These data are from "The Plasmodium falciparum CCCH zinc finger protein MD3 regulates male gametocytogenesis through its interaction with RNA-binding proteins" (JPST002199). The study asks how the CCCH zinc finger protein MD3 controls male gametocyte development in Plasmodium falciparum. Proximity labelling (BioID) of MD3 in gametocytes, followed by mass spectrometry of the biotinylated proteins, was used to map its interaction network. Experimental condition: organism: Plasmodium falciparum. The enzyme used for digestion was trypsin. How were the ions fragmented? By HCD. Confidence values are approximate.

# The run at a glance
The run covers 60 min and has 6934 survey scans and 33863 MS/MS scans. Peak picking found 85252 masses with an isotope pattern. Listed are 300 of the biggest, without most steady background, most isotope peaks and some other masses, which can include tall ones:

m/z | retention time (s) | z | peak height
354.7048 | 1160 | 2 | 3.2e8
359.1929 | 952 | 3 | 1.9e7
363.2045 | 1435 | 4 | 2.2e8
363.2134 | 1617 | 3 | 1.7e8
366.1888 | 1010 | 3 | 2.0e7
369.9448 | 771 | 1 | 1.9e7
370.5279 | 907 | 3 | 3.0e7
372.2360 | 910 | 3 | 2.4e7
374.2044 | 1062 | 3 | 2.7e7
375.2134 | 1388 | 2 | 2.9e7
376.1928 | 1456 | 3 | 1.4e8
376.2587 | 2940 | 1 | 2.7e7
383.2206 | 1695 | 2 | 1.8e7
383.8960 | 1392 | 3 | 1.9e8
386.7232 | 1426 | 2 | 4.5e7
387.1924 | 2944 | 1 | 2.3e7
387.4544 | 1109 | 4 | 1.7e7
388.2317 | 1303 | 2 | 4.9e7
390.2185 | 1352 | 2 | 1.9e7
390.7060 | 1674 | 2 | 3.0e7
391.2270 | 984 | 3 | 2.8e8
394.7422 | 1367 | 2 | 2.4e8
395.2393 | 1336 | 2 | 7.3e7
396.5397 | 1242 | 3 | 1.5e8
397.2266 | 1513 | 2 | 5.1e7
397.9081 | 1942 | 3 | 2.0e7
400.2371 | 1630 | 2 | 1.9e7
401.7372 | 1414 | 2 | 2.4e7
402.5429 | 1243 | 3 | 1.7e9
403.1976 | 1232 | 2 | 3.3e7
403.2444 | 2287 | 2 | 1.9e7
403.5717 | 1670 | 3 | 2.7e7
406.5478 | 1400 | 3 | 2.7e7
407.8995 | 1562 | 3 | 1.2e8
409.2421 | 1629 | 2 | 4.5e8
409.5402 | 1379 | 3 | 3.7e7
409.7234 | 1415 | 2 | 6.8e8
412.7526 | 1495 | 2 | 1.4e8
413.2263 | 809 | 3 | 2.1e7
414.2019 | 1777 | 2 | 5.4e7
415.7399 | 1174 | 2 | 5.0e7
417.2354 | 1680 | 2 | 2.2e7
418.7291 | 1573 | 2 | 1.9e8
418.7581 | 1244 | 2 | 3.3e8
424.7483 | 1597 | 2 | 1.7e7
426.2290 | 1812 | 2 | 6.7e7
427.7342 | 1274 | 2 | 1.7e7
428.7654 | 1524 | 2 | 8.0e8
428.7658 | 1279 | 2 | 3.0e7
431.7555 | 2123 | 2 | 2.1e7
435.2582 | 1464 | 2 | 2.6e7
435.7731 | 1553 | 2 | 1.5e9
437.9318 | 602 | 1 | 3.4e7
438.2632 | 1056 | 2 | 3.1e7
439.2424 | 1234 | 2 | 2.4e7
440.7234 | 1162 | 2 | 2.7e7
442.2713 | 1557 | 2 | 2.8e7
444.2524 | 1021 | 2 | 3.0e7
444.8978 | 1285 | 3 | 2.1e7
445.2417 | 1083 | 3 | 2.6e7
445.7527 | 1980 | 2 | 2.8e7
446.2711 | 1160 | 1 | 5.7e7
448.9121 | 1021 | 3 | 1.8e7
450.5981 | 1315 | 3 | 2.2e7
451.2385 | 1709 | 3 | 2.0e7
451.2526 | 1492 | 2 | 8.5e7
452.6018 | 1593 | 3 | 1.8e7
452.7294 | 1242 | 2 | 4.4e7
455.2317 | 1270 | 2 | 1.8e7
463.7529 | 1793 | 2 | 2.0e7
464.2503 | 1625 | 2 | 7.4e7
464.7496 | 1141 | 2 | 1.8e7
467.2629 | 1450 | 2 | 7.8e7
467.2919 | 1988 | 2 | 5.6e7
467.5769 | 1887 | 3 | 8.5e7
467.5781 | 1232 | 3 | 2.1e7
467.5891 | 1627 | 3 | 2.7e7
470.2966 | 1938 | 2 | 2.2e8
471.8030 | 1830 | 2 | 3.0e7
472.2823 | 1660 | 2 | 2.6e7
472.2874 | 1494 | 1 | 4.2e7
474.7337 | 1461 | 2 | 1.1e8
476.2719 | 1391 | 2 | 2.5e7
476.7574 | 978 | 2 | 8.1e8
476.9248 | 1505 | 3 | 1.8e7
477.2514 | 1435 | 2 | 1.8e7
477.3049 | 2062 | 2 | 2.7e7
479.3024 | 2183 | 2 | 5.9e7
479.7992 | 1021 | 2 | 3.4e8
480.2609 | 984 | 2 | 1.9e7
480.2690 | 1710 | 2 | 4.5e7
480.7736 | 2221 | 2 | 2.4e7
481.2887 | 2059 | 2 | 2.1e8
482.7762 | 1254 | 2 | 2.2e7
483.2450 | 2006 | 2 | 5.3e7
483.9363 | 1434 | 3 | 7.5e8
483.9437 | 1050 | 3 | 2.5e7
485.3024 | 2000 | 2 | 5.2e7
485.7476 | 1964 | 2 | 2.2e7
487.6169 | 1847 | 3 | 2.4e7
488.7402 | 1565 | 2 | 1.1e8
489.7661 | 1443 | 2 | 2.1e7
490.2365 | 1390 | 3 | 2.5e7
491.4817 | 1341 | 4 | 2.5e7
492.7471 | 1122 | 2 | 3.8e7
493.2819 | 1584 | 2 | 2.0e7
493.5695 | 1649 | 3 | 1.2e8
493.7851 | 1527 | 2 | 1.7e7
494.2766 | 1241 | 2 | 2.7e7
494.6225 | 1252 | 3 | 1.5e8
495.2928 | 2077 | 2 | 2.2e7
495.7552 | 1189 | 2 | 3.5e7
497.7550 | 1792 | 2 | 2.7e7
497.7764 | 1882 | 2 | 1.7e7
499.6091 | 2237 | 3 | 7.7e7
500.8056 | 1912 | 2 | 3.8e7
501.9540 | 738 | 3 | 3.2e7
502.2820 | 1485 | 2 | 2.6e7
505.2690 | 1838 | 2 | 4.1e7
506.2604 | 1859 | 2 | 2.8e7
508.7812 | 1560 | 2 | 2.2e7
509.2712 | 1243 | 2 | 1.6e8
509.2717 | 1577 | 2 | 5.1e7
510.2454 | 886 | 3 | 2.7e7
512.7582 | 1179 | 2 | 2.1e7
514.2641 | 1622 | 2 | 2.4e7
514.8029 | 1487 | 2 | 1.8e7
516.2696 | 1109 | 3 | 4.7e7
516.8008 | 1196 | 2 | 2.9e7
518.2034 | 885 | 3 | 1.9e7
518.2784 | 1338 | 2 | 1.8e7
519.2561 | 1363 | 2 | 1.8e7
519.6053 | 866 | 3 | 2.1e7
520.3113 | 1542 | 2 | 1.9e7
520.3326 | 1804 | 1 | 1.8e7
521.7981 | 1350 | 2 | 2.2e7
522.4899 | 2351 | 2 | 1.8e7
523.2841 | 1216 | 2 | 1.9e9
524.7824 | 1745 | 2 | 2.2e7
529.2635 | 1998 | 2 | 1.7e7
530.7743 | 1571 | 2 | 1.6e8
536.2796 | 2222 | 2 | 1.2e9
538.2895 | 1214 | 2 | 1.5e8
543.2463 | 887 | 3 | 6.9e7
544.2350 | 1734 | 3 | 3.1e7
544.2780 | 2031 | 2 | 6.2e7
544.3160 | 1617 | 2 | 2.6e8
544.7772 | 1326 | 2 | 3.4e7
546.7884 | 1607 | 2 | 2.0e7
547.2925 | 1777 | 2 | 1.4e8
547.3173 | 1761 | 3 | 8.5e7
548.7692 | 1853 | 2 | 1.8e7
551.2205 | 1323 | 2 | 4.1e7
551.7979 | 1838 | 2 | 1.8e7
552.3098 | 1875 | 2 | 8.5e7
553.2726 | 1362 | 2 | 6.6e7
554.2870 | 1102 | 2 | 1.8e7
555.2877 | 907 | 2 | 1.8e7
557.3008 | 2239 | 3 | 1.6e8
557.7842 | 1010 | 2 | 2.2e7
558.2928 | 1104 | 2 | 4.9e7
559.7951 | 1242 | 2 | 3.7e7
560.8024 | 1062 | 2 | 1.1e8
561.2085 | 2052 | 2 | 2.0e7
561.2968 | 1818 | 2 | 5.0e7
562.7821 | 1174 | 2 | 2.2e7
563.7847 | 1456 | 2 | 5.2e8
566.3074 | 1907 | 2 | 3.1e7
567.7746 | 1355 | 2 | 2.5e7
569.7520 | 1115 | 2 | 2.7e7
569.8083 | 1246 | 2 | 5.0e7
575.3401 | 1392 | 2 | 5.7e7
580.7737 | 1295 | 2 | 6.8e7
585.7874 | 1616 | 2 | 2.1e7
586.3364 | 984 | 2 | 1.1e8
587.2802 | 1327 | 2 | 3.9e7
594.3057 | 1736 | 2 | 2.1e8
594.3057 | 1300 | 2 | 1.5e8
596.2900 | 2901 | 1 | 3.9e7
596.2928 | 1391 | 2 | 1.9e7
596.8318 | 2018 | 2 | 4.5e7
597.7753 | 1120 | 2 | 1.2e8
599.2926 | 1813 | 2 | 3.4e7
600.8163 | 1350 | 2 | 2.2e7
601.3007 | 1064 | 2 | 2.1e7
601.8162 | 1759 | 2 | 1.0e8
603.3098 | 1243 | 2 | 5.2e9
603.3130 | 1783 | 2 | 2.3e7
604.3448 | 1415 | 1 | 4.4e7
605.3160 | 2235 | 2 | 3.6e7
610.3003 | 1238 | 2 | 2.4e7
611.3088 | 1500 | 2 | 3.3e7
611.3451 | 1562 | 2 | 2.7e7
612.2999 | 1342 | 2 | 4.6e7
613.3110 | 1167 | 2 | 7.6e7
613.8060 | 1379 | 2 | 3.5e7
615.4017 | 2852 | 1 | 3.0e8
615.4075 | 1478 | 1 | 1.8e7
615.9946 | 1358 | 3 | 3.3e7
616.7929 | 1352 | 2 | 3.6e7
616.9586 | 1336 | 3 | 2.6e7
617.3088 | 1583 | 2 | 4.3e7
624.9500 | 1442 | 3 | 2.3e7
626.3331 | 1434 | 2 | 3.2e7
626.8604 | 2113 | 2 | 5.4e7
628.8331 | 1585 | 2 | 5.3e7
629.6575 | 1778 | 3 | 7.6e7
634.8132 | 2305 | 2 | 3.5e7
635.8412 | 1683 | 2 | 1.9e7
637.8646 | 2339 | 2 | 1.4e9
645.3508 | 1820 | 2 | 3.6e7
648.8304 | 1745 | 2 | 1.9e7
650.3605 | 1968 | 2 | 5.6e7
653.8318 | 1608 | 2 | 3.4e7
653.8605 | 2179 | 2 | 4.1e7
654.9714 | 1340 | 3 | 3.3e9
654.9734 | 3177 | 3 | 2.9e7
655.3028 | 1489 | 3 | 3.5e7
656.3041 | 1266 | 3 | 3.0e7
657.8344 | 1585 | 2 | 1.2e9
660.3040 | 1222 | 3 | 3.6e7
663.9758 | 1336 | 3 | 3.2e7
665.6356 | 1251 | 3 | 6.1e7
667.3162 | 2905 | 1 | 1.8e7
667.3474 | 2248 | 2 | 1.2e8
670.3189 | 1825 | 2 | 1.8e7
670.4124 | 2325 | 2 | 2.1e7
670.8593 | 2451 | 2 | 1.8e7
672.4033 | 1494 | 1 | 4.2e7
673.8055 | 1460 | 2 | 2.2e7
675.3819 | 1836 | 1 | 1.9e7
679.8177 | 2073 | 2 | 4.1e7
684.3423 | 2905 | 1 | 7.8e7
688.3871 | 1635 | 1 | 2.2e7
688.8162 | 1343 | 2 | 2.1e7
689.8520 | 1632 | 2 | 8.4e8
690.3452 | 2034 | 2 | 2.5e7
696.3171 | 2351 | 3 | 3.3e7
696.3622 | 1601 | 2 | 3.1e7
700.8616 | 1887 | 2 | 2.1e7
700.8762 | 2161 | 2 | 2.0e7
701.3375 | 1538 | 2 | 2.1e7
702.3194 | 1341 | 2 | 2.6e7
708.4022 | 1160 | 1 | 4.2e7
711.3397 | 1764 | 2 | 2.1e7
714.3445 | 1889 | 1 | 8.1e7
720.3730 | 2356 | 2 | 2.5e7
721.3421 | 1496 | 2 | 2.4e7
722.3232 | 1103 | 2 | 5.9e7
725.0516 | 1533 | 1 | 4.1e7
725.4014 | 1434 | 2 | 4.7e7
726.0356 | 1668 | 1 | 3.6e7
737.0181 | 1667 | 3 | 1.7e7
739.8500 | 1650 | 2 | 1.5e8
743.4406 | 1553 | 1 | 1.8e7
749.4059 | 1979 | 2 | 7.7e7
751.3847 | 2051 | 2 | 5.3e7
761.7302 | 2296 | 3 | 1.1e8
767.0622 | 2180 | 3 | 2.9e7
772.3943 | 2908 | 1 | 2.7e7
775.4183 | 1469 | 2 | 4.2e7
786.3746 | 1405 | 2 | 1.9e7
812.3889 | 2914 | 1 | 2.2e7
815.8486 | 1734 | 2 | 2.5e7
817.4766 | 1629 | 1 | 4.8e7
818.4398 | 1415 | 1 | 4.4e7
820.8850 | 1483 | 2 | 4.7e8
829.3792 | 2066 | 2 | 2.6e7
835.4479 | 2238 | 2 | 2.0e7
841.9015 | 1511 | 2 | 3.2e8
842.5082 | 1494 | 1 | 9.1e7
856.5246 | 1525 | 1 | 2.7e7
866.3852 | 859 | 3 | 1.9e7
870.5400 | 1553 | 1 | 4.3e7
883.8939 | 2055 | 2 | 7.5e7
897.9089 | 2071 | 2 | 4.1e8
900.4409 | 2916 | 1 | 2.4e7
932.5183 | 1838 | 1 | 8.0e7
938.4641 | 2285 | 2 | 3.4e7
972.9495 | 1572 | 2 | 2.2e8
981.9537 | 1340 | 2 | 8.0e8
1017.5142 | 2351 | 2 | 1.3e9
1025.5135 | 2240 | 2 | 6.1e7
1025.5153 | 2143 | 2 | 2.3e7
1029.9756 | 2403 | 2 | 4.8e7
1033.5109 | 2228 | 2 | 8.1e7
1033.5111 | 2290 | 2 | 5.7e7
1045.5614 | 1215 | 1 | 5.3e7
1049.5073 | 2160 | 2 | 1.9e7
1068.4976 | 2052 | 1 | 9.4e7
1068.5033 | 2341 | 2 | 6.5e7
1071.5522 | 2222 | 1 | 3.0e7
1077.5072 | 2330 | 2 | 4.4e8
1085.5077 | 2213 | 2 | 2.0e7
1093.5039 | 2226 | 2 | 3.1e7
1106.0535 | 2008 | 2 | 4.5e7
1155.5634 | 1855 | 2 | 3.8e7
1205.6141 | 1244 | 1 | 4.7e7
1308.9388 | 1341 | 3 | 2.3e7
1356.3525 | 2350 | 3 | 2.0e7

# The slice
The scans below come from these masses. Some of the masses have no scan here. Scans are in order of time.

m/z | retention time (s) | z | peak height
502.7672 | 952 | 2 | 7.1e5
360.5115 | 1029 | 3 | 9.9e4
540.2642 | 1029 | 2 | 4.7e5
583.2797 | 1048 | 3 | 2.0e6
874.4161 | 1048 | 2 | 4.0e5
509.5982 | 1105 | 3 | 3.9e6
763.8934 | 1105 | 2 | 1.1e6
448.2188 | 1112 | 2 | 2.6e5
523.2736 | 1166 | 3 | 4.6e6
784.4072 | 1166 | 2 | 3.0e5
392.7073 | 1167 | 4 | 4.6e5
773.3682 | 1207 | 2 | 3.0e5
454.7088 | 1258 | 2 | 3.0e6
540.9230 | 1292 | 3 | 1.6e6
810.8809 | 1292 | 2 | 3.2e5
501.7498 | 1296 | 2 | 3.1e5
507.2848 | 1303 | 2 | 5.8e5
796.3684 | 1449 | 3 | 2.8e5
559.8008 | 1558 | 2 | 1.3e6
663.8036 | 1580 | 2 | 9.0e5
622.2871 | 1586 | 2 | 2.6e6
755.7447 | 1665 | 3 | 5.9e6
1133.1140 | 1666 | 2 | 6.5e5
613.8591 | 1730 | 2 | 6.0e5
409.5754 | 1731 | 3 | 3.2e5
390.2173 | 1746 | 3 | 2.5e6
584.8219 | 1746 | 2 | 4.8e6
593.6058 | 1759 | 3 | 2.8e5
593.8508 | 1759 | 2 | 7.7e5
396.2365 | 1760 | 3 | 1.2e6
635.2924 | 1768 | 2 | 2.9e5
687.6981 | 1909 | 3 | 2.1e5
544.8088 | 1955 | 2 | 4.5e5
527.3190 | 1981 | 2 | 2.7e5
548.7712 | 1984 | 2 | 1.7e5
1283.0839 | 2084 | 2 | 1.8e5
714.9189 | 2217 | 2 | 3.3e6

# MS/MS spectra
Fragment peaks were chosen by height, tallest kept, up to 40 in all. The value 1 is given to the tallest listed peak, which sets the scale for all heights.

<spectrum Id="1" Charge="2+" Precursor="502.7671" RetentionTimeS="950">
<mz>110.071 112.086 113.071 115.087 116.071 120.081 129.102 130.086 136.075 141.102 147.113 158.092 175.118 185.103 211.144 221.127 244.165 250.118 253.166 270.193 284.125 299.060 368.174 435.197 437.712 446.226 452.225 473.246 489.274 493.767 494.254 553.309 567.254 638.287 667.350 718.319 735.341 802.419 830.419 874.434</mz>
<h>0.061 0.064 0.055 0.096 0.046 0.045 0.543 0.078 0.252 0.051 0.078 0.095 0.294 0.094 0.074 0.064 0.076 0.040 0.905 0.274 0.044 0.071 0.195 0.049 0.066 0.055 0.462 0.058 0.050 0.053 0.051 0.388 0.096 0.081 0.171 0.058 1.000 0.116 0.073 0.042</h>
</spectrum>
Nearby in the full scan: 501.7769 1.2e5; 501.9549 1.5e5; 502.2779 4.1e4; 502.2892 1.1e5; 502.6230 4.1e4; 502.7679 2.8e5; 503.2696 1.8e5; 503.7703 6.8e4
Putative IDs:
1. LRPADNYR [secure]
Ions assigned: 112.09 -> immonium R-NH3; 136.08 -> immonium Y; 158.09 -> y(1)-NH3; 175.12 -> y(1); 253.17 -> b(2)-NH3; 270.19 -> b(2); 284.13 -> internal-PAD; 368.17 -> y(6)++; 435.20 -> y(3)-NH3; 437.71 -> y(7)-NH3++; 446.23 -> y(7)++; 452.23 -> y(3); 493.77 -> precursor-H2O++; 494.25 -> precursor-NH3++; 553.31 -> b(5); 567.25 -> y(4); 638.29 -> y(5); 667.35 -> b(6); 718.32 -> y(6)-NH3; 735.34 -> y(6); 802.42 -> a(7); 830.42 -> b(7)

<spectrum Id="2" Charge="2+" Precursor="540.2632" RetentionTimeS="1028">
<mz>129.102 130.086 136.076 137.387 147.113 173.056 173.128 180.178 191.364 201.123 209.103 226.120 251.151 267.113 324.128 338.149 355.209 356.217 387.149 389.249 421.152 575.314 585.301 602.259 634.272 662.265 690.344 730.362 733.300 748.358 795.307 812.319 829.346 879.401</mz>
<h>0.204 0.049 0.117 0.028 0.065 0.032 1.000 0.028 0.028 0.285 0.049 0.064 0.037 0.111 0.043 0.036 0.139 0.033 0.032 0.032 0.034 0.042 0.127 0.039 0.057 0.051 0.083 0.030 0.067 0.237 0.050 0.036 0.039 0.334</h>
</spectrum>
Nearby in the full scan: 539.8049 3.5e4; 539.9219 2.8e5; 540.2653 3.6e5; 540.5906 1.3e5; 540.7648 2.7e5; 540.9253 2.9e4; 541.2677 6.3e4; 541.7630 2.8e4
Putative IDs:
1. SIMYTEHAK [secure]
Ions assigned: 129.10 -> y(1)-H2O; 130.09 -> y(1)-NH3; 136.08 -> immonium Y; 147.11 -> y(1); 173.13 -> a(2); 201.12 -> b(2); 209.10 -> internal-HA; 355.21 -> y(3); 585.30 -> y(5); 748.36 -> y(6); 879.40 -> y(7)

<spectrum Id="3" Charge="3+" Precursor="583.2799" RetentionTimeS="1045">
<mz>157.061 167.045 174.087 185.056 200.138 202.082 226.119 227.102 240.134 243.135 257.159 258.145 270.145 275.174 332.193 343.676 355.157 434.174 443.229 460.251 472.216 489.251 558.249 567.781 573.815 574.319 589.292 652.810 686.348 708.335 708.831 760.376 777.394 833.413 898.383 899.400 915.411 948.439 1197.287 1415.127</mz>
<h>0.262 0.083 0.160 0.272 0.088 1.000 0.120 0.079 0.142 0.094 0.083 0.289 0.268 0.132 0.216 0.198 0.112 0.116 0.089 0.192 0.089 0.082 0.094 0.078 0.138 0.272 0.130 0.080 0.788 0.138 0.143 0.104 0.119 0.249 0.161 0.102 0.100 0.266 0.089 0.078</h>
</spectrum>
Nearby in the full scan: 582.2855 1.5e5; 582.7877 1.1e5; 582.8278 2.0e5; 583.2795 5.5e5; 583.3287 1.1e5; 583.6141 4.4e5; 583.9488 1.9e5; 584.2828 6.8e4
Putative IDs:
1. SNIENNKDFPEQGQK [secure]
Ions assigned: 174.09 -> a(2); 185.06 -> b(2)-NH3; 202.08 -> b(2); 227.10 -> internal-PE; 243.14 -> internal-IE; 257.16 -> y(2)-H2O; 258.15 -> y(2)-NH3; 275.17 -> y(2); 332.19 -> y(3); 343.68 -> y(6)++; 355.16 -> internal-PEQ; 443.23 -> y(4)-NH3; 460.25 -> y(4); 472.22 -> internal-NNKD; 558.25 -> b(5); 589.29 -> y(5); 652.81 -> y(11)++; 686.35 -> y(6); 708.34 -> y(12)-H2O++; 708.83 -> b(12)++; 833.41 -> y(7); 898.38 -> b(8)-NH3; 915.41 -> b(8); 948.44 -> y(8)

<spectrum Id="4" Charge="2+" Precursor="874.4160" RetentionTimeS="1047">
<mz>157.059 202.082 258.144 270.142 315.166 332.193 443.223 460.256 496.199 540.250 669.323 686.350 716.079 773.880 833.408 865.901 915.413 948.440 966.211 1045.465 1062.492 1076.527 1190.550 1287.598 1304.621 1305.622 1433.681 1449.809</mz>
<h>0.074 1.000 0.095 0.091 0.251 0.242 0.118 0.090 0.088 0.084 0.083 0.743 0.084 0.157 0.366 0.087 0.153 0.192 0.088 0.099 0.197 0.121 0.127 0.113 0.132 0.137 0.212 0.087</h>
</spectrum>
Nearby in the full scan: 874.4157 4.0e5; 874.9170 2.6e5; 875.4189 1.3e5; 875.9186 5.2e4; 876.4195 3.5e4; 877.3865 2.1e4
The same neutral mass as scan 3, at another charge and at about the same time. Shared peaks include scan 3's b(2), b(8), y(3), y(4), y(6), y(7) and y(8).
Putative IDs:
1. SNIENNKDFPEQGQK [secure]
Ions assigned: 202.08 -> b(2); 258.14 -> y(2)-NH3; 315.17 -> b(3); 332.19 -> y(3); 443.22 -> y(4)-NH3; 460.26 -> y(4); 540.25 -> b(5)-H2O; 669.32 -> y(6)-NH3; 686.35 -> y(6); 773.88 -> y(13)++; 833.41 -> y(7); 865.90 -> precursor-NH3++; 915.41 -> b(8); 948.44 -> y(8); 1045.47 -> b(9)-NH3; 1062.49 -> b(9); 1076.53 -> y(9); 1287.60 -> y(11)-NH3; 1304.62 -> y(11); 1305.62 -> y(11) iso1; 1433.68 -> y(12)

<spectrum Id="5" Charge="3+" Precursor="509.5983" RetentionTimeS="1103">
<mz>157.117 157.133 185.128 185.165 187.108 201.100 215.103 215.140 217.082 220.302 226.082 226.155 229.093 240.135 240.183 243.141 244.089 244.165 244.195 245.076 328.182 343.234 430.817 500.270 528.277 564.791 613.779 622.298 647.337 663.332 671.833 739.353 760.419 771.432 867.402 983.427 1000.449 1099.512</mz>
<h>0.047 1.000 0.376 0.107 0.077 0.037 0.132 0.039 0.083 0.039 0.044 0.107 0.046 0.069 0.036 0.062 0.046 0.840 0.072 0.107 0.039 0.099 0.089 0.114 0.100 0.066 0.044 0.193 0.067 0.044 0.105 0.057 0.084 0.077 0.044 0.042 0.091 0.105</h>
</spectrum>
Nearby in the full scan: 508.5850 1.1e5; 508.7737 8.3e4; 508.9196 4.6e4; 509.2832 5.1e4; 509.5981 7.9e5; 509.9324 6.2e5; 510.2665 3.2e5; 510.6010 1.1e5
Putative IDs:
1. ALVDENNGENKVPK [secure]
Ions assigned: 157.13 -> a(2); 185.13 -> b(2); 187.11 -> internal-VD-CO; 215.10 -> internal-VD; 217.08 -> internal-DE-CO; 226.16 -> y(2)-H2O; 229.09 -> internal-NN; 244.17 -> y(2); 245.08 -> internal-DE; 343.23 -> y(3); 564.79 -> y(10)++; 622.30 -> y(11)++; 671.83 -> y(12)++; 771.43 -> y(7)

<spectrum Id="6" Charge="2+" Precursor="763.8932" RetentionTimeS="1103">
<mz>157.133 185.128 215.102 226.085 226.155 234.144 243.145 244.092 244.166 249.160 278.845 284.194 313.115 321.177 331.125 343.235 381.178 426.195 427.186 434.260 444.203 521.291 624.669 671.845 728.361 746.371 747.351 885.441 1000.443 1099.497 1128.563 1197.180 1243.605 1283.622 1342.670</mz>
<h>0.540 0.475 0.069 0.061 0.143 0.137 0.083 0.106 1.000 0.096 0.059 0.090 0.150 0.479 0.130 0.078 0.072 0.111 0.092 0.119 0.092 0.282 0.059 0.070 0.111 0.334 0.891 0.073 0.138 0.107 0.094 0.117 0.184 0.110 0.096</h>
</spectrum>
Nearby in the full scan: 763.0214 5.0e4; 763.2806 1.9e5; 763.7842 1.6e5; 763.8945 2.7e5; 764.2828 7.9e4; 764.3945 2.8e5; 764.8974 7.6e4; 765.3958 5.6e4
Same neutral mass as scan 5, in a different charge state and at about the same time. Shared peaks include that scan's b(2), y(2), y(3) and y(12)++.
Putative IDs:
1. ALVDENNGENKVPK [probable]
Ions assigned: 157.13 -> a(2); 185.13 -> b(2); 226.16 -> y(2)-H2O; 244.17 -> y(2); 284.19 -> b(3); 343.24 -> y(3); 671.85 -> y(12)++; 1128.56 -> y(10); 1243.61 -> y(11); 1283.62 -> b(12); 1342.67 -> y(12)

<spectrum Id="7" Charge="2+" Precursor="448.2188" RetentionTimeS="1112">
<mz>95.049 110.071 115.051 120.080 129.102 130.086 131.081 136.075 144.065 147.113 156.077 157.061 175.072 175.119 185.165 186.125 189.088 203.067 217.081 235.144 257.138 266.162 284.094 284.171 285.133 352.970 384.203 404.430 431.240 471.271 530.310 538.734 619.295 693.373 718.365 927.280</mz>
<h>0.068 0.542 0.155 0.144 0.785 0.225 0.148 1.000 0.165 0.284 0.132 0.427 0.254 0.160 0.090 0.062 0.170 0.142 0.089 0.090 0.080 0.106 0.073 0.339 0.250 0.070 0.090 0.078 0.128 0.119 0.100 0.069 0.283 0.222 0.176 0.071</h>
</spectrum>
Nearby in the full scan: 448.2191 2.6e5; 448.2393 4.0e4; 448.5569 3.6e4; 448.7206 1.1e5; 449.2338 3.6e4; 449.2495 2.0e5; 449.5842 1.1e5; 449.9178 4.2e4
Putative IDs:
1. SDYVFHK [secure]
Ions assigned: 110.07 -> immonium H; 120.08 -> immonium F; 129.10 -> y(1)-H2O; 130.09 -> y(1)-NH3; 136.08 -> immonium Y; 147.11 -> y(1); 175.07 -> a(2); 203.07 -> b(2); 257.14 -> internal-FH-CO; 266.16 -> y(2)-H2O; 284.17 -> y(2); 285.13 -> internal-FH; 384.20 -> internal-VFH; 431.24 -> y(3); 530.31 -> y(4); 693.37 -> y(5)

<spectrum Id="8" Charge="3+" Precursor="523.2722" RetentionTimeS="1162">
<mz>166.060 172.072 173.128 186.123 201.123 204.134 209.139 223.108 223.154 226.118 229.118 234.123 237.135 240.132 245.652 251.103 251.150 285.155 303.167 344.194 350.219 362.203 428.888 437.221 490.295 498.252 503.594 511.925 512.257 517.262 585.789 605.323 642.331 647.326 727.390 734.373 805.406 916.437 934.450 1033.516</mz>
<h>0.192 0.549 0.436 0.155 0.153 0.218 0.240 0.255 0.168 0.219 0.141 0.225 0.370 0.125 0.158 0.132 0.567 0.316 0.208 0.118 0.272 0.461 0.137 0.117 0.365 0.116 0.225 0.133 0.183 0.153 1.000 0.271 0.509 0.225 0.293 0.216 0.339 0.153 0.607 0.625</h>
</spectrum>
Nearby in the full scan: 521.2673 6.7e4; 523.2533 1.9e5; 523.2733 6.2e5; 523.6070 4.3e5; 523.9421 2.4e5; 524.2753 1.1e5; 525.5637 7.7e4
Putative IDs:
1. NGILHVEAEDKGTGK [secure]
Ions assigned: 172.07 -> b(2); 186.12 -> y(2)-H2O; 201.12 -> internal-VE-CO; 204.13 -> y(2); 209.14 -> internal-HV-CO; 223.15 -> internal-LH-CO; 229.12 -> internal-VE; 237.14 -> internal-HV; 245.65 -> y(5)++; 251.15 -> internal-LH; 285.16 -> b(3); 303.17 -> y(6)++; 344.19 -> y(4)-H2O; 350.22 -> internal-LHV; 362.20 -> y(4); 490.30 -> y(5); 517.26 -> y(10)++; 585.79 -> y(11)++; 605.32 -> y(6); 642.33 -> y(12)++; 727.39 -> y(14)++; 734.37 -> y(7); 805.41 -> y(8); 916.44 -> y(9)-H2O; 934.45 -> y(9); 1033.52 -> y(10)

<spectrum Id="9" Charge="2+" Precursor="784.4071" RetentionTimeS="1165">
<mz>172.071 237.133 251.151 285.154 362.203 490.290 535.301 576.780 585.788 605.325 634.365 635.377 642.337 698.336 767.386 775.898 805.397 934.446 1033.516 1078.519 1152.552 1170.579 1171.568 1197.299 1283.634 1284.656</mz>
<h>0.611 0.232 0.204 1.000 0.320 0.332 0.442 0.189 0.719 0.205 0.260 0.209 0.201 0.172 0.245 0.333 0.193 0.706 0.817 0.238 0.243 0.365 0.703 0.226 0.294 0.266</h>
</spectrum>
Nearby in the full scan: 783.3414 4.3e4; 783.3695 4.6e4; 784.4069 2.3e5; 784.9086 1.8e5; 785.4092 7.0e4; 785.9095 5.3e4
Same neutral mass as scan 8, at another charge and at about the same time. Recurring here: scan 8's y(4), y(5), y(6), y(8), y(9), y(10), y(11)++ and y(12)++.
Putative IDs:
1. NGILHVEAEDKGTGK [secure]
Ions assigned: 172.07 -> b(2); 237.13 -> internal-HV; 251.15 -> internal-LH; 285.15 -> b(3); 362.20 -> y(4); 490.29 -> y(5); 535.30 -> b(5); 576.78 -> y(11)-H2O++; 585.79 -> y(11)++; 605.33 -> y(6); 634.37 -> b(6); 642.34 -> y(12)++; 775.90 -> precursor-NH3++; 805.40 -> y(8); 934.45 -> y(9); 1033.52 -> y(10); 1078.52 -> b(10); 1152.55 -> y(11)-H2O; 1170.58 -> y(11); 1283.63 -> y(12)

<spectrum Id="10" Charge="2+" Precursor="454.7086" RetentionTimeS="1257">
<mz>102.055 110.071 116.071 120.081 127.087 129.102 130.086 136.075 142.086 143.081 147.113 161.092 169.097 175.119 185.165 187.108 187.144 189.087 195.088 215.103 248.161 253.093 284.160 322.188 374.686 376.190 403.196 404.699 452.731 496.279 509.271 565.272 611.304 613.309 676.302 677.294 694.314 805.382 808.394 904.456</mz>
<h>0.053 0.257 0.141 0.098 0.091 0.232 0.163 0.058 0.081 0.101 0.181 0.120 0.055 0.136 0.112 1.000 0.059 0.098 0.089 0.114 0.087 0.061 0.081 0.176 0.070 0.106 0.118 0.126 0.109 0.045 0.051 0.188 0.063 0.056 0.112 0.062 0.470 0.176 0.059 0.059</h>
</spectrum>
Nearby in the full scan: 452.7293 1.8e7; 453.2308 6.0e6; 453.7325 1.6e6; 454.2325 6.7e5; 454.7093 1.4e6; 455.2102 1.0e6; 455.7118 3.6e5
Putative IDs:
1. DVENEFR [favoured]
Ions assigned: 102.06 -> immonium E; 120.08 -> immonium F; 175.12 -> y(1); 187.11 -> a(2); 215.10 -> b(2); 322.19 -> y(2); 565.27 -> y(4); 676.30 -> y(5)-H2O; 677.29 -> y(5)-NH3; 694.31 -> y(5)

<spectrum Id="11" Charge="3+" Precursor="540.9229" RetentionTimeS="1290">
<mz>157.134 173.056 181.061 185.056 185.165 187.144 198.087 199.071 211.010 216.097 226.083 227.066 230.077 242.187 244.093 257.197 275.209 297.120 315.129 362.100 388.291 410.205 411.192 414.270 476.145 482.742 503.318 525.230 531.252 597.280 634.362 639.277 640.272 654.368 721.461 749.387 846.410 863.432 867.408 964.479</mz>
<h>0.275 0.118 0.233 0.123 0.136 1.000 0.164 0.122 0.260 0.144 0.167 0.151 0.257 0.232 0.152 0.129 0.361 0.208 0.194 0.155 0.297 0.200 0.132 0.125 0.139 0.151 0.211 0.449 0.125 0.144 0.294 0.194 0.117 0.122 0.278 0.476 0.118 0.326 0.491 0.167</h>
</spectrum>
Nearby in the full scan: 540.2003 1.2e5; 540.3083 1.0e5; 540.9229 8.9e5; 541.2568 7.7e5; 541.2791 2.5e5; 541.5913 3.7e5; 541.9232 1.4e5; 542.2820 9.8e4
Putative IDs:
1. QDALDNTNDMDLKK [secure]
Ions assigned: 216.10 -> a(2); 226.08 -> b(2)-H2O; 227.07 -> b(2)-NH3; 230.08 -> internal-DN; 242.19 -> internal-LK; 244.09 -> b(2); 257.20 -> y(2)-H2O; 275.21 -> y(2); 297.12 -> b(3)-H2O; 315.13 -> b(3); 362.10 -> internal-DMD; 388.29 -> y(3); 410.21 -> b(4)-H2O; 411.19 -> b(4)-NH3; 476.15 -> internal-NDMD; 482.74 -> y(8)++; 503.32 -> y(4); 525.23 -> b(5)-H2O; 531.25 -> y(9)-NH3++; 597.28 -> y(10)++; 634.36 -> y(5); 639.28 -> b(6)-H2O; 749.39 -> y(6); 846.41 -> y(7)-NH3; 863.43 -> y(7); 964.48 -> y(8)

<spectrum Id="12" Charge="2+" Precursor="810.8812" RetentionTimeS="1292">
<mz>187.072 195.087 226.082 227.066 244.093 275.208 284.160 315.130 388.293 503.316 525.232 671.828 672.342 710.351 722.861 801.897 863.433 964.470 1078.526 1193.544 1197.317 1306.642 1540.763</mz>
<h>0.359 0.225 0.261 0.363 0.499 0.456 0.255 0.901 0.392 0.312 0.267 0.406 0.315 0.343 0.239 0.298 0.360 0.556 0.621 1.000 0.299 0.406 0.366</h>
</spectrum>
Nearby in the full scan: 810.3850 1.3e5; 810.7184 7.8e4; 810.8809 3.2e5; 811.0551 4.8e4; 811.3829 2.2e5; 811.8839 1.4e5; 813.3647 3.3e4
The same neutral mass as scan 11, in a different charge state and at about the same time. Shared peaks include that scan's b(2), b(3), y(2), y(3), y(4), y(7) and y(8).
Putative IDs:
1. QDALDNTNDMDLKK [secure]
Ions assigned: 187.07 -> internal-DA; 226.08 -> b(2)-H2O; 227.07 -> b(2)-NH3; 244.09 -> b(2); 275.21 -> y(2); 315.13 -> b(3); 388.29 -> y(3); 503.32 -> y(4); 525.23 -> b(5)-H2O; 863.43 -> y(7); 964.47 -> y(8); 1078.53 -> y(9); 1193.54 -> y(10); 1306.64 -> y(11)

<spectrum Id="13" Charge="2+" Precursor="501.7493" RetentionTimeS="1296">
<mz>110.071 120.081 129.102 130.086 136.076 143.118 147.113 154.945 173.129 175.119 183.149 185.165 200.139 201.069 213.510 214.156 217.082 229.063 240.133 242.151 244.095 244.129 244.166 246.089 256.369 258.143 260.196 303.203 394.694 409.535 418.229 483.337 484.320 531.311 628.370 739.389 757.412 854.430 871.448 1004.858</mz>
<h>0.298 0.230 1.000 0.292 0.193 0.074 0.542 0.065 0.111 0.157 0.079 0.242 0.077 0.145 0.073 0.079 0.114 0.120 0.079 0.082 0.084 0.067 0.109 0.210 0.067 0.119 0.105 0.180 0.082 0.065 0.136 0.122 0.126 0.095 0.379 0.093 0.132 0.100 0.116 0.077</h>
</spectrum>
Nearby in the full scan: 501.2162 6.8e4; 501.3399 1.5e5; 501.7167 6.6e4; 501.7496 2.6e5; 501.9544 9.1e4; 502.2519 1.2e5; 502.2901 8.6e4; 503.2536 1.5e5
Putative IDs:
1. MNEPIDGVK [secure]
Ions assigned: 129.10 -> y(1)-H2O; 130.09 -> y(1)-NH3; 147.11 -> y(1); 229.06 -> b(2)-NH3; 246.09 -> b(2); 303.20 -> y(3); 418.23 -> y(4); 531.31 -> y(5); 628.37 -> y(6); 739.39 -> y(7)-H2O; 757.41 -> y(7); 854.43 -> y(8)-NH3; 871.45 -> y(8)

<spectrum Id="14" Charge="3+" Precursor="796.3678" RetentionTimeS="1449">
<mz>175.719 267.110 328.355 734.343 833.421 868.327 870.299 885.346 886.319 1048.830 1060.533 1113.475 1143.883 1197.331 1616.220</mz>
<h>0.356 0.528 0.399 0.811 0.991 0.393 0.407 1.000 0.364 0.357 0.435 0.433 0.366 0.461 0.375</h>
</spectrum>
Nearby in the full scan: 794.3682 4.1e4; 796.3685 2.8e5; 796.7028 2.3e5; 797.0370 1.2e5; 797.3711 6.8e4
Putative IDs:
1. EHTSNSDNVQQSGGIVNMNVEK [uncertain]
Ions assigned: 267.11 -> b(2); 734.34 -> y(6); 833.42 -> y(7); 885.35 -> b(8); 1060.53 -> y(10)

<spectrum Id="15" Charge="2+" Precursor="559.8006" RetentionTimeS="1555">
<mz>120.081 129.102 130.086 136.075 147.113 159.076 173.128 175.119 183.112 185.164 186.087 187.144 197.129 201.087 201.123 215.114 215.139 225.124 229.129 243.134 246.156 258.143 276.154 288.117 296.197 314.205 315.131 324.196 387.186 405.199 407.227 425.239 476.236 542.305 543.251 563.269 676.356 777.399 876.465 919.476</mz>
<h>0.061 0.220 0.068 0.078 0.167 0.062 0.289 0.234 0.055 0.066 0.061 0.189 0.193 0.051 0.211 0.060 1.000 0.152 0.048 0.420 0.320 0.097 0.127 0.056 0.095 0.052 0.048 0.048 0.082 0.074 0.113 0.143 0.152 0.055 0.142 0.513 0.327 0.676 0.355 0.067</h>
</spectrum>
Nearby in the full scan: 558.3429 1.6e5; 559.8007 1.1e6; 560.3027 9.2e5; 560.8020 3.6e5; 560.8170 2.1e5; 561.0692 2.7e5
Putative IDs:
1. ELVTLSAEEK [secure]
Ions assigned: 129.10 -> y(1)-H2O; 130.09 -> y(1)-NH3; 147.11 -> y(1); 159.08 -> internal-SA; 173.13 -> internal-VT-CO; 183.11 -> internal-VT-H2O; 201.09 -> internal-AE; 201.12 -> internal-VT; 215.14 -> a(2); 225.12 -> b(2)-H2O; 243.13 -> b(2); 258.14 -> y(2)-H2O; 276.15 -> y(2); 288.12 -> internal-SAE; 314.21 -> a(3); 324.20 -> b(3)-H2O; 387.19 -> y(3)-H2O; 405.20 -> y(3); 425.24 -> b(4)-H2O; 476.24 -> y(4); 563.27 -> y(5); 676.36 -> y(6); 777.40 -> y(7); 876.47 -> y(8)

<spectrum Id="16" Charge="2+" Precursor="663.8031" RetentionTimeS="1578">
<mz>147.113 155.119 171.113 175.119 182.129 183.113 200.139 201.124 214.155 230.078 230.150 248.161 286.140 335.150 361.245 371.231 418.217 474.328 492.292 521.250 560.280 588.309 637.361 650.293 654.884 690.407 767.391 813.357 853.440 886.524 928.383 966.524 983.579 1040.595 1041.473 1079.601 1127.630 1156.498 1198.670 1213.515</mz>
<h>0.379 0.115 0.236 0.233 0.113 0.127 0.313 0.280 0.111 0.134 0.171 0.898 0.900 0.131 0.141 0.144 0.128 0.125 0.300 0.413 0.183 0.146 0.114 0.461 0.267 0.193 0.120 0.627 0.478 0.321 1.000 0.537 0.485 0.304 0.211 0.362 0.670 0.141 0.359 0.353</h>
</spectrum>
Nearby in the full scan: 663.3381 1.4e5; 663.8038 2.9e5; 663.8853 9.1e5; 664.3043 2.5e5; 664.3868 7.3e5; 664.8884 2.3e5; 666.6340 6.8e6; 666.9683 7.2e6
Putative IDs:
1. LGDIDYESVC(cam)R [secure]
Ions assigned: 171.11 -> b(2); 175.12 -> y(1); 286.14 -> b(3); 335.15 -> y(2); 521.25 -> y(4); 650.29 -> y(5); 813.36 -> y(6); 928.38 -> y(7); 1041.47 -> y(8); 1156.50 -> y(9); 1213.52 -> y(10)

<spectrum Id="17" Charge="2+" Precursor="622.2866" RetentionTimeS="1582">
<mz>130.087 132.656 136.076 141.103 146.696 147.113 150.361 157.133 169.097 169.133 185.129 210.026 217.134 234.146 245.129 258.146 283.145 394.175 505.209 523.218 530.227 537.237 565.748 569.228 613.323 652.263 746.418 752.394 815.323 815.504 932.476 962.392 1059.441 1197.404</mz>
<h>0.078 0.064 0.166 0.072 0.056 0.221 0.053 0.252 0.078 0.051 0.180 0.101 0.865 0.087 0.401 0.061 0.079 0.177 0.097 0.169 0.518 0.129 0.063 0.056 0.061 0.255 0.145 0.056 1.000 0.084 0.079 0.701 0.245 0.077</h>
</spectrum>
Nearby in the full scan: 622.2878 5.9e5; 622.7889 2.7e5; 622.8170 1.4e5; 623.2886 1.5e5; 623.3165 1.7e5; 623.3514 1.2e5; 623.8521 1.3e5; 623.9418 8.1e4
Putative IDs:
1. IAPFYEEC(cam)SK [secure]
Ions assigned: 130.09 -> y(1)-NH3; 136.08 -> immonium Y; 141.10 -> internal-AP-CO; 147.11 -> y(1); 157.13 -> a(2); 169.10 -> internal-AP; 185.13 -> b(2); 217.13 -> internal-PF-CO; 234.15 -> y(2); 245.13 -> internal-PF; 394.18 -> y(3); 505.21 -> y(4)-H2O; 523.22 -> y(4); 530.23 -> y(8)++; 537.24 -> internal-PFYE; 565.75 -> y(9)++; 569.23 -> internal-FYEE; 652.26 -> y(5); 815.32 -> y(6); 962.39 -> y(7); 1059.44 -> y(8)

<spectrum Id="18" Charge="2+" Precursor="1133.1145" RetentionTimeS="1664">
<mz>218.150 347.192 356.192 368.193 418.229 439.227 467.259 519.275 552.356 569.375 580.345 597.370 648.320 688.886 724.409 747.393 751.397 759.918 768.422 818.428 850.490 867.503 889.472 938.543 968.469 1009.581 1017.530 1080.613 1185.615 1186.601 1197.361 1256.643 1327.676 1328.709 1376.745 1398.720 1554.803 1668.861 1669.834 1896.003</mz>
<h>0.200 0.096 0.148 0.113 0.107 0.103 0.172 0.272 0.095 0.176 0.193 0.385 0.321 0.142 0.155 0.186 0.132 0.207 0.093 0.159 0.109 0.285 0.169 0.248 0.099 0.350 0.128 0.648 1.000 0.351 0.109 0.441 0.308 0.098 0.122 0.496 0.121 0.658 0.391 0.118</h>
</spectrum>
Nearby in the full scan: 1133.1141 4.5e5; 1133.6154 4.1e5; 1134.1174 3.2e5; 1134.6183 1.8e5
Putative IDs:
1. KLQNIGGGVAAAPAGAAAVETAEAK [secure]
Ions assigned: 218.15 -> y(2); 347.19 -> y(3); 356.19 -> internal-LQN; 368.19 -> internal-PAGAA; 418.23 -> y(4); 439.23 -> internal-PAGAAA; 467.26 -> b(4)-NH3; 519.28 -> y(5); 569.38 -> a(5); 580.35 -> b(5)-NH3; 597.37 -> b(5); 648.32 -> y(6); 688.89 -> b(16)++; 724.41 -> b(17)++; 747.39 -> y(7); 751.40 -> b(8)-NH3; 759.92 -> b(18)++; 768.42 -> b(8); 818.43 -> y(8); 850.49 -> b(9)-NH3; 867.50 -> b(9); 889.47 -> y(9); 938.54 -> b(10); 1009.58 -> b(11); 1017.53 -> y(11); 1080.61 -> b(12); 1185.62 -> y(13); 1256.64 -> y(14); 1327.68 -> y(15); 1376.75 -> b(16); 1398.72 -> y(16); 1554.80 -> y(18); 1668.86 -> y(20); 1896.00 -> y(22)

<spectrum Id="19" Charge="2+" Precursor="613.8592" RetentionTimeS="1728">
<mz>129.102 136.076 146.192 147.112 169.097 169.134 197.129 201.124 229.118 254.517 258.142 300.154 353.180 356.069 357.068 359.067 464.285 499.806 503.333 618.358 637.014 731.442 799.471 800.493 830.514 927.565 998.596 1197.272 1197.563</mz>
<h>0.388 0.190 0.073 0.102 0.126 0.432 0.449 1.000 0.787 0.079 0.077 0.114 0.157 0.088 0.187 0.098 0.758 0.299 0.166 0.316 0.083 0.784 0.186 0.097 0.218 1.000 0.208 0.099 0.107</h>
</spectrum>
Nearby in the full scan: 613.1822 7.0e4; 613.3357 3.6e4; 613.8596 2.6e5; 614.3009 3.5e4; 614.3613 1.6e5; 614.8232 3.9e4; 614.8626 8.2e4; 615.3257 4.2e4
Putative IDs:
1. DIAPVIDVTRK [secure]
Ions assigned: 129.10 -> y(1)-H2O; 147.11 -> y(1); 169.10 -> internal-AP; 169.13 -> internal-PV-CO; 197.13 -> internal-PV; 201.12 -> a(2); 229.12 -> b(2); 300.15 -> b(3); 464.29 -> y(8)++; 499.81 -> y(9)++; 503.33 -> y(4); 618.36 -> y(5); 731.44 -> y(6); 830.51 -> y(7); 927.57 -> y(8); 998.60 -> y(9)

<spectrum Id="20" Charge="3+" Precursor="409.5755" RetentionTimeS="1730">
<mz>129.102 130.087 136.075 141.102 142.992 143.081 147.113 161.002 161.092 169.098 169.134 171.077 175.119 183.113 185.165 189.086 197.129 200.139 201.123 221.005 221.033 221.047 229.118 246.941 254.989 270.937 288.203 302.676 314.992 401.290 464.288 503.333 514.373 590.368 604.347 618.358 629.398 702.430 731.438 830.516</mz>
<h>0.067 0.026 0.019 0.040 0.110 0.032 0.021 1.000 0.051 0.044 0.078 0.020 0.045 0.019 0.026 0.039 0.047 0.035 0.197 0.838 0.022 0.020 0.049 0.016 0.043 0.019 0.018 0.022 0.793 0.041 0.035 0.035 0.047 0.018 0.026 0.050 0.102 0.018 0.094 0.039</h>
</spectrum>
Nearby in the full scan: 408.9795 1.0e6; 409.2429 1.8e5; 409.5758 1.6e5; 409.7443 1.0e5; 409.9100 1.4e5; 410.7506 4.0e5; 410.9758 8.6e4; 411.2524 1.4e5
Same neutral mass as scan 19, in a different charge state and at about the same time. Recurring here: that scan's b(2), y(1), y(4), y(5), y(6), y(7) and y(8)++.
Putative IDs:
1. DIAPVIDVTRK [probable]
Ions assigned: 129.10 -> y(1)-H2O; 130.09 -> y(1)-NH3; 147.11 -> y(1); 201.12 -> a(2); 229.12 -> b(2); 464.29 -> y(8)++; 503.33 -> y(4); 618.36 -> y(5); 731.44 -> y(6); 830.52 -> y(7)

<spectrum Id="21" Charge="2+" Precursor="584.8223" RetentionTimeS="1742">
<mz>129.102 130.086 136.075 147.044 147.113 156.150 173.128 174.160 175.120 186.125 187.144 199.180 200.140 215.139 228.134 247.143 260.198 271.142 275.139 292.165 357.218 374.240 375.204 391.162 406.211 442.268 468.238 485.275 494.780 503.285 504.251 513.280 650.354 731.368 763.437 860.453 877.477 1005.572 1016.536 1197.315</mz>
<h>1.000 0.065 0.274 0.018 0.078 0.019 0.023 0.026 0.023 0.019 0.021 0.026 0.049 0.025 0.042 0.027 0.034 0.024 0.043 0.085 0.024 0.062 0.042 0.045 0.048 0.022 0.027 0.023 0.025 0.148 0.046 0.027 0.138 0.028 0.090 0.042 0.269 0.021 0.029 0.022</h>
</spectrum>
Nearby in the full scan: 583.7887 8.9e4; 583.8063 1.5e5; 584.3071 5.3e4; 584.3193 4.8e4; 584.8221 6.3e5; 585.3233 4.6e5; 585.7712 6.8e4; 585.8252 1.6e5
Putative IDs:
1. YKNLFENLK [secure]
Ions assigned: 129.10 -> y(1)-H2O; 130.09 -> y(1)-NH3; 136.08 -> immonium Y; 147.11 -> y(1); 200.14 -> internal-NL-CO; 228.13 -> internal-NL; 260.20 -> y(2); 275.14 -> b(2)-NH3; 292.17 -> b(2); 357.22 -> y(3)-NH3; 374.24 -> y(3); 375.20 -> internal-NLF; 391.16 -> internal-FEN; 406.21 -> b(3); 485.28 -> y(4)-H2O; 494.78 -> y(8)-NH3++; 503.29 -> y(4); 650.35 -> y(5); 763.44 -> y(6); 860.45 -> y(7)-NH3; 877.48 -> y(7); 1005.57 -> y(8)

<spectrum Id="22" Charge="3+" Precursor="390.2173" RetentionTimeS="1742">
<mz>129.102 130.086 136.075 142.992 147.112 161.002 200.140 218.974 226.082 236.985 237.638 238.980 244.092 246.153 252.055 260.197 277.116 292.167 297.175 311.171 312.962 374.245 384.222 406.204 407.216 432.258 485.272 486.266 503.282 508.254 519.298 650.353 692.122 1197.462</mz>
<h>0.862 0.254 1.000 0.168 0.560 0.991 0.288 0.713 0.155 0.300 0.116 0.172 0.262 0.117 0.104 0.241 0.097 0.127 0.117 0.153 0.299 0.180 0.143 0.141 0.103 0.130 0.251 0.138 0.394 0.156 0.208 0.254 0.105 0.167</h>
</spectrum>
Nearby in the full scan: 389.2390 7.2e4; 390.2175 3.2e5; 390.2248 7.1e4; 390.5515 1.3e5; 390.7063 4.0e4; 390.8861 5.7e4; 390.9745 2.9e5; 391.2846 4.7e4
Same neutral mass as scan 21, in a different charge state and at about the same time. Recurring here: that scan's b(2), b(3), y(1), y(2), y(3), y(4) and y(5).
Putative IDs:
1. YKNLFENLK [secure]
Ions assigned: 129.10 -> y(1)-H2O; 130.09 -> y(1)-NH3; 136.08 -> immonium Y; 147.11 -> y(1); 260.20 -> y(2); 292.17 -> b(2); 374.25 -> y(3); 406.20 -> b(3); 485.27 -> y(4)-H2O; 503.28 -> y(4); 519.30 -> b(4); 650.35 -> y(5)

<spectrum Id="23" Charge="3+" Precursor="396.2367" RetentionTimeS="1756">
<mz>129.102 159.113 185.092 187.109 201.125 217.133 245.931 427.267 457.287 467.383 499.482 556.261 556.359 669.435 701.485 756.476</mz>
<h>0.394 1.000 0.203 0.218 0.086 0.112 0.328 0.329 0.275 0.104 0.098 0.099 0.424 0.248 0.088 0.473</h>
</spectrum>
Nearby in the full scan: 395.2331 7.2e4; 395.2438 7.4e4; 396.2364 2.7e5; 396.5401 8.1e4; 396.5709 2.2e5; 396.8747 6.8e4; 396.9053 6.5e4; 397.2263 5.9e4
Putative IDs:
1. SVFPSIVGRPK [secure]
Ions assigned: 129.10 -> y(1)-H2O; 159.11 -> a(2); 185.09 -> internal-PS; 187.11 -> b(2); 201.13 -> internal-SI; 427.27 -> y(8)++; 457.29 -> y(4); 556.36 -> y(5); 669.44 -> y(6); 756.48 -> y(7)

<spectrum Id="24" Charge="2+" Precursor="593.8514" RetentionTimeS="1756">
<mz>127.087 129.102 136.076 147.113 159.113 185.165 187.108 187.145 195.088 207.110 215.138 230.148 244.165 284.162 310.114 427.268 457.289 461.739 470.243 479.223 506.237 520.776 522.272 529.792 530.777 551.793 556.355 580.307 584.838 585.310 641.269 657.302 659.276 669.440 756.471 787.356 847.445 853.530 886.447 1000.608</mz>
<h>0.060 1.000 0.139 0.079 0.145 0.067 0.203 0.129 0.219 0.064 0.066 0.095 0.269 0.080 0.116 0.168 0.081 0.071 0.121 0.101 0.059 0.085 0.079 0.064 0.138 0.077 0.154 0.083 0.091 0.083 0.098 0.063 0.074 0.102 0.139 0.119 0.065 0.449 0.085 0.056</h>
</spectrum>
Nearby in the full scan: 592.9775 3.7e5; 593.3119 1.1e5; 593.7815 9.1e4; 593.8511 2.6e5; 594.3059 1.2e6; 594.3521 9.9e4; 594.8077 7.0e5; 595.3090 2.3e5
The same neutral mass as scan 23, in a different charge state and at about the same time. Recurring here: scan 23's b(2), y(4), y(5), y(6), y(7) and y(8)++.
Putative IDs:
1. SVFPSIVGRPK [secure]
Ions assigned: 129.10 -> y(1)-H2O; 147.11 -> y(1); 159.11 -> a(2); 187.11 -> b(2); 244.17 -> y(2); 427.27 -> y(8)++; 457.29 -> y(4); 556.36 -> y(5); 584.84 -> precursor-H2O++; 669.44 -> y(6); 756.47 -> y(7); 853.53 -> y(8); 1000.61 -> y(9)

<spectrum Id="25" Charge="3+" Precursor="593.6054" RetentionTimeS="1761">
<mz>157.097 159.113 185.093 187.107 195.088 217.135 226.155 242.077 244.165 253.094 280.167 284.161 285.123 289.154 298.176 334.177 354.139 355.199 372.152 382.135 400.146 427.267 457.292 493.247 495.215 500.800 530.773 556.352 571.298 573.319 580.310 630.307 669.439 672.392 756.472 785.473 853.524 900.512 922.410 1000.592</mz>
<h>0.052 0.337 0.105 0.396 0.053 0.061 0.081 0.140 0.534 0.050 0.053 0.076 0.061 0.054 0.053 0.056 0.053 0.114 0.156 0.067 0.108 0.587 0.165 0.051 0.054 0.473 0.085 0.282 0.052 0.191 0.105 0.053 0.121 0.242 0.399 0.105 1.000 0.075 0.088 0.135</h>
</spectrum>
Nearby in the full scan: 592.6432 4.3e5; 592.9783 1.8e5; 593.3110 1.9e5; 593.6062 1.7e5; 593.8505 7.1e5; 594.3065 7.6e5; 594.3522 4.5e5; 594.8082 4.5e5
Putative IDs:
1. QNDDISALYEHMNTK [uncertain]
Ions assigned: 493.25 -> y(4); 630.31 -> y(5); 922.41 -> y(7)
Probable co-eluting peptide: SVFPSIVGRPK (2+, m/z 593.85): 187.11 -> b(2); 244.17 -> y(2); 334.18 -> b(3); 669.44 -> y(6); 756.47 -> y(7); 853.52 -> y(8); 1000.59 -> y(9)

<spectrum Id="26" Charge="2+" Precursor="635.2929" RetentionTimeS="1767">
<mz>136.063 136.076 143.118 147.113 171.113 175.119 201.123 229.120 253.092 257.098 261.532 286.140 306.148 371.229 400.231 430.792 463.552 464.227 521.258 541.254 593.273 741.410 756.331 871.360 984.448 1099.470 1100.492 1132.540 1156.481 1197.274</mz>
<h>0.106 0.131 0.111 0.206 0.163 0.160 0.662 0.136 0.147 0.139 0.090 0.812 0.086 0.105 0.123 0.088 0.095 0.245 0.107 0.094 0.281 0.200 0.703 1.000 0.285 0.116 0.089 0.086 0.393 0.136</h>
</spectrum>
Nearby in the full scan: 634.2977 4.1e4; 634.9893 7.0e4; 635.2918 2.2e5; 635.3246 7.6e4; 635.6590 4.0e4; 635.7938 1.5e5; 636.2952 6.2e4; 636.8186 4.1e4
Relative to scan 16, the neutral mass is about 57.02 Da lighter. Shared peaks include that scan's b(2), b(3) and y(1). Shifted by that mass: that scan's y(4) to 464.23, y(5) to 593.27, y(6) to 756.33, y(7) to 871.36, y(8) to 984.45.
Putative IDs:
1. LGDIDYESVCR [secure]
Ions assigned: 136.08 -> immonium Y; 143.12 -> a(2); 171.11 -> b(2); 175.12 -> y(1); 201.12 -> internal-DI-CO; 229.12 -> internal-DI; 286.14 -> b(3); 464.23 -> y(4); 593.27 -> y(5); 756.33 -> y(6); 871.36 -> y(7); 984.45 -> y(8); 1099.47 -> y(9); 1156.48 -> y(10)

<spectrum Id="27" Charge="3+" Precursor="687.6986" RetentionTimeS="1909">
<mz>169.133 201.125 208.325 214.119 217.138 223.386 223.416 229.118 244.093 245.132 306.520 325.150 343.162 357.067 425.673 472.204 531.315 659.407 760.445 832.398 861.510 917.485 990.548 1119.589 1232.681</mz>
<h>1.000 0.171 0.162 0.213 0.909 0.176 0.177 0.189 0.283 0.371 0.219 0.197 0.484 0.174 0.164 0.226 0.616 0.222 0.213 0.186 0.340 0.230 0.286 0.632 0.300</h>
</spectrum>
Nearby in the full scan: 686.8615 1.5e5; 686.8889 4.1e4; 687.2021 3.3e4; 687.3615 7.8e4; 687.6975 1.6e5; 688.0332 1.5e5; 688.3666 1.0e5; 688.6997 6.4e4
Putative IDs:
1. IMENVELIEETTKPSTVK [probable]
Ions assigned: 201.13 -> internal-TV; 214.12 -> internal-NV; 217.14 -> a(2); 229.12 -> internal-VE; 244.09 -> internal-EN; 245.13 -> b(2); 325.15 -> internal-ENV-H2O; 343.16 -> internal-ENV; 472.20 -> internal-ENVE; 531.32 -> y(5); 659.41 -> y(6); 760.45 -> y(7); 861.51 -> y(8); 990.55 -> y(9); 1119.59 -> y(10); 1232.68 -> y(11)

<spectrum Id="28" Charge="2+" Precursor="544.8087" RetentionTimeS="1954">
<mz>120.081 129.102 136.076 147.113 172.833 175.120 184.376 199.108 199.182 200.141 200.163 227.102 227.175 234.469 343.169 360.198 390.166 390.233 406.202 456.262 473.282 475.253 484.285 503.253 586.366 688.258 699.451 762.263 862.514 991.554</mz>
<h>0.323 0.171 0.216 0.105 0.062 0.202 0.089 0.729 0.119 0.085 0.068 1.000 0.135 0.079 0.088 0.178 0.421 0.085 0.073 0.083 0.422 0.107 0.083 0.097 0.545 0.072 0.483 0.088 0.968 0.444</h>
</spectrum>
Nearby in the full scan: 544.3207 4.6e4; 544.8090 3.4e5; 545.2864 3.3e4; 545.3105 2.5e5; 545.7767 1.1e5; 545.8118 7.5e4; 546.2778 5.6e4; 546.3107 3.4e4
Putative IDs:
1. PEYLLLGQR [secure]
Ions assigned: 136.08 -> immonium Y; 175.12 -> y(1); 199.11 -> a(2); 199.18 -> internal-LL-CO; 227.10 -> b(2); 227.18 -> internal-LL; 343.17 -> y(3)-NH3; 360.20 -> y(3); 390.17 -> b(3); 473.28 -> y(4); 475.25 -> a(4); 503.25 -> b(4); 586.37 -> y(5); 699.45 -> y(6); 862.51 -> y(7); 991.55 -> y(8)

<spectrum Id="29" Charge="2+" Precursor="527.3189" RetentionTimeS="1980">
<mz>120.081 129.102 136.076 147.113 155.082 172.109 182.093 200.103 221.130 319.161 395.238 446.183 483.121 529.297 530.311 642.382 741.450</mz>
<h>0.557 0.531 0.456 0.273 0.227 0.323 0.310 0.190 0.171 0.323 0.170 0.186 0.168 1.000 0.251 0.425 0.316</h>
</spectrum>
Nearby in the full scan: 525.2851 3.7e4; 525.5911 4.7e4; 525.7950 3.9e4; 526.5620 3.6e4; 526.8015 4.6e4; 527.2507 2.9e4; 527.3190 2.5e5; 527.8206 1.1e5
Putative IDs:
1. QAIVLPIGDK [secure]
Ions assigned: 129.10 -> y(1)-H2O; 147.11 -> y(1); 172.11 -> a(2); 182.09 -> b(2)-H2O; 200.10 -> b(2); 319.16 -> y(3); 529.30 -> y(5); 642.38 -> y(6); 741.45 -> y(7)

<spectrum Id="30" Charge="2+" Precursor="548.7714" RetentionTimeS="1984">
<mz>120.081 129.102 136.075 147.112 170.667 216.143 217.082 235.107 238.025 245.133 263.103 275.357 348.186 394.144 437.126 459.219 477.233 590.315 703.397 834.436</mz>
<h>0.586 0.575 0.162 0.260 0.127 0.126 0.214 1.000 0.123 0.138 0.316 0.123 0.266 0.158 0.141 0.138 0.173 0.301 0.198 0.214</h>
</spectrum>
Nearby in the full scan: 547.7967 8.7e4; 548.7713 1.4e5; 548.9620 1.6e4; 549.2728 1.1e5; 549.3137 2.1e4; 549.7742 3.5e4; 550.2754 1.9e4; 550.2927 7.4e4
Putative IDs:
1. DFMLIESNK [secure]
Ions assigned: 120.08 -> immonium F; 129.10 -> y(1)-H2O; 147.11 -> y(1); 217.08 -> internal-ES; 235.11 -> a(2); 245.13 -> internal-ML; 263.10 -> b(2); 348.19 -> y(3); 394.14 -> b(3); 459.22 -> y(4)-H2O; 477.23 -> y(4); 590.32 -> y(5); 703.40 -> y(6); 834.44 -> y(7)

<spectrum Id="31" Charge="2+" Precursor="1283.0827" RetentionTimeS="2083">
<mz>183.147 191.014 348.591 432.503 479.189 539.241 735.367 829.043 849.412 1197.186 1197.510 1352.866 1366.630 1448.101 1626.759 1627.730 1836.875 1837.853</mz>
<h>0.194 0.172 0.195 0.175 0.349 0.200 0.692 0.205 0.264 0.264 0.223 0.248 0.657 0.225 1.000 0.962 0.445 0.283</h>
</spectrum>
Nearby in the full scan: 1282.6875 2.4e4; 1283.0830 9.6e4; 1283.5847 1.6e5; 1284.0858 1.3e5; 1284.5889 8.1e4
Putative IDs:
1. YNSNYSPIPYPEQYNPVDYNK [probable]
Ions assigned: 479.19 -> b(4); 539.24 -> y(4); 735.37 -> y(6); 849.41 -> y(7); 1366.63 -> y(11); 1626.76 -> y(13); 1836.88 -> y(15)

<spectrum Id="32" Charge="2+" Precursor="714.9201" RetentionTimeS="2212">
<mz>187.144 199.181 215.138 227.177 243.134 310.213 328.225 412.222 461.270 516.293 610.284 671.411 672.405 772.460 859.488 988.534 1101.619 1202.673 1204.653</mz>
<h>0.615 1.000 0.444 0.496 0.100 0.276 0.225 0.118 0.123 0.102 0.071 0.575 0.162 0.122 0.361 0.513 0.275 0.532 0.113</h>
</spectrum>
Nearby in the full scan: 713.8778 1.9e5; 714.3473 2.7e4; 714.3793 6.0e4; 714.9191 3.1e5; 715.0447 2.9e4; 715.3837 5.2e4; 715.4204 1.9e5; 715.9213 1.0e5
Putative IDs:
1. IITLESTPLNSIK [secure]
Ions assigned: 187.14 -> internal-IT-CO; 199.18 -> a(2); 215.14 -> internal-IT; 227.18 -> b(2); 243.13 -> internal-LE; 310.21 -> b(3)-H2O; 328.23 -> b(3); 412.22 -> internal-PLNS; 461.27 -> y(4); 671.41 -> y(6); 772.46 -> y(7); 859.49 -> y(8); 988.53 -> y(9); 1101.62 -> y(10); 1202.67 -> y(11)

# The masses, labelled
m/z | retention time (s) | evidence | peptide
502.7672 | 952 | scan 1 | LRPADNYR
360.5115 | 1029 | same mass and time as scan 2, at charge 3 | SIMYTEHAK
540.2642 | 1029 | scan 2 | SIMYTEHAK
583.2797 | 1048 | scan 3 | SNIENNKDFPEQGQK
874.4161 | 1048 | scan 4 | SNIENNKDFPEQGQK
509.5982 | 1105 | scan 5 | ALVDENNGENKVPK
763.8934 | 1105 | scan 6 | ALVDENNGENKVPK
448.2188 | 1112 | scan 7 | SDYVFHK
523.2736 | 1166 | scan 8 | NGILHVEAEDKGTGK
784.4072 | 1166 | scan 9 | NGILHVEAEDKGTGK
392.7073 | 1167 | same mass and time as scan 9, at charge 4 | NGILHVEAEDKGTGK
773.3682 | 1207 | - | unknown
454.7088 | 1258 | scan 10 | DVENEFR (uncertain)
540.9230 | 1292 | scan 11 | QDALDNTNDMDLKK
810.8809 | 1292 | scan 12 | QDALDNTNDMDLKK
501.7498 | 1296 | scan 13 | MNEPIDGVK
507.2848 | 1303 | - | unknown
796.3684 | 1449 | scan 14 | EHTSNSDNVQQSGGIVNMNVEK (uncertain)
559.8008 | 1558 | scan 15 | ELVTLSAEEK
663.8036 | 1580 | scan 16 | LGDIDYESVC(cam)R
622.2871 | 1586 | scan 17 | IAPFYEEC(cam)SK
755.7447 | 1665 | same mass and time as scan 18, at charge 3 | KLQNIGGGVAAAPAGAAAVETAEAK
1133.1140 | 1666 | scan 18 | KLQNIGGGVAAAPAGAAAVETAEAK
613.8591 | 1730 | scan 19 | DIAPVIDVTRK
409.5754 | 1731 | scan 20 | DIAPVIDVTRK
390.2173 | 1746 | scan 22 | YKNLFENLK
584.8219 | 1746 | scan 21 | YKNLFENLK
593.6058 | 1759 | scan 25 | QNDDISALYEHMNTK (uncertain)
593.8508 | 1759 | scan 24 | SVFPSIVGRPK
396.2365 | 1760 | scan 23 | SVFPSIVGRPK
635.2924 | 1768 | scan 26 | LGDIDYESVCR
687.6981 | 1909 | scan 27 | IMENVELIEETTKPSTVK
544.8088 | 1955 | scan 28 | PEYLLLGQR
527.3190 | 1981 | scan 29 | QAIVLPIGDK
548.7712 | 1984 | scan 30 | DFMLIESNK
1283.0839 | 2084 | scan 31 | YNSNYSPIPYPEQYNPVDYNK
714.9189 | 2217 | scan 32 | IITLESTPLNSIK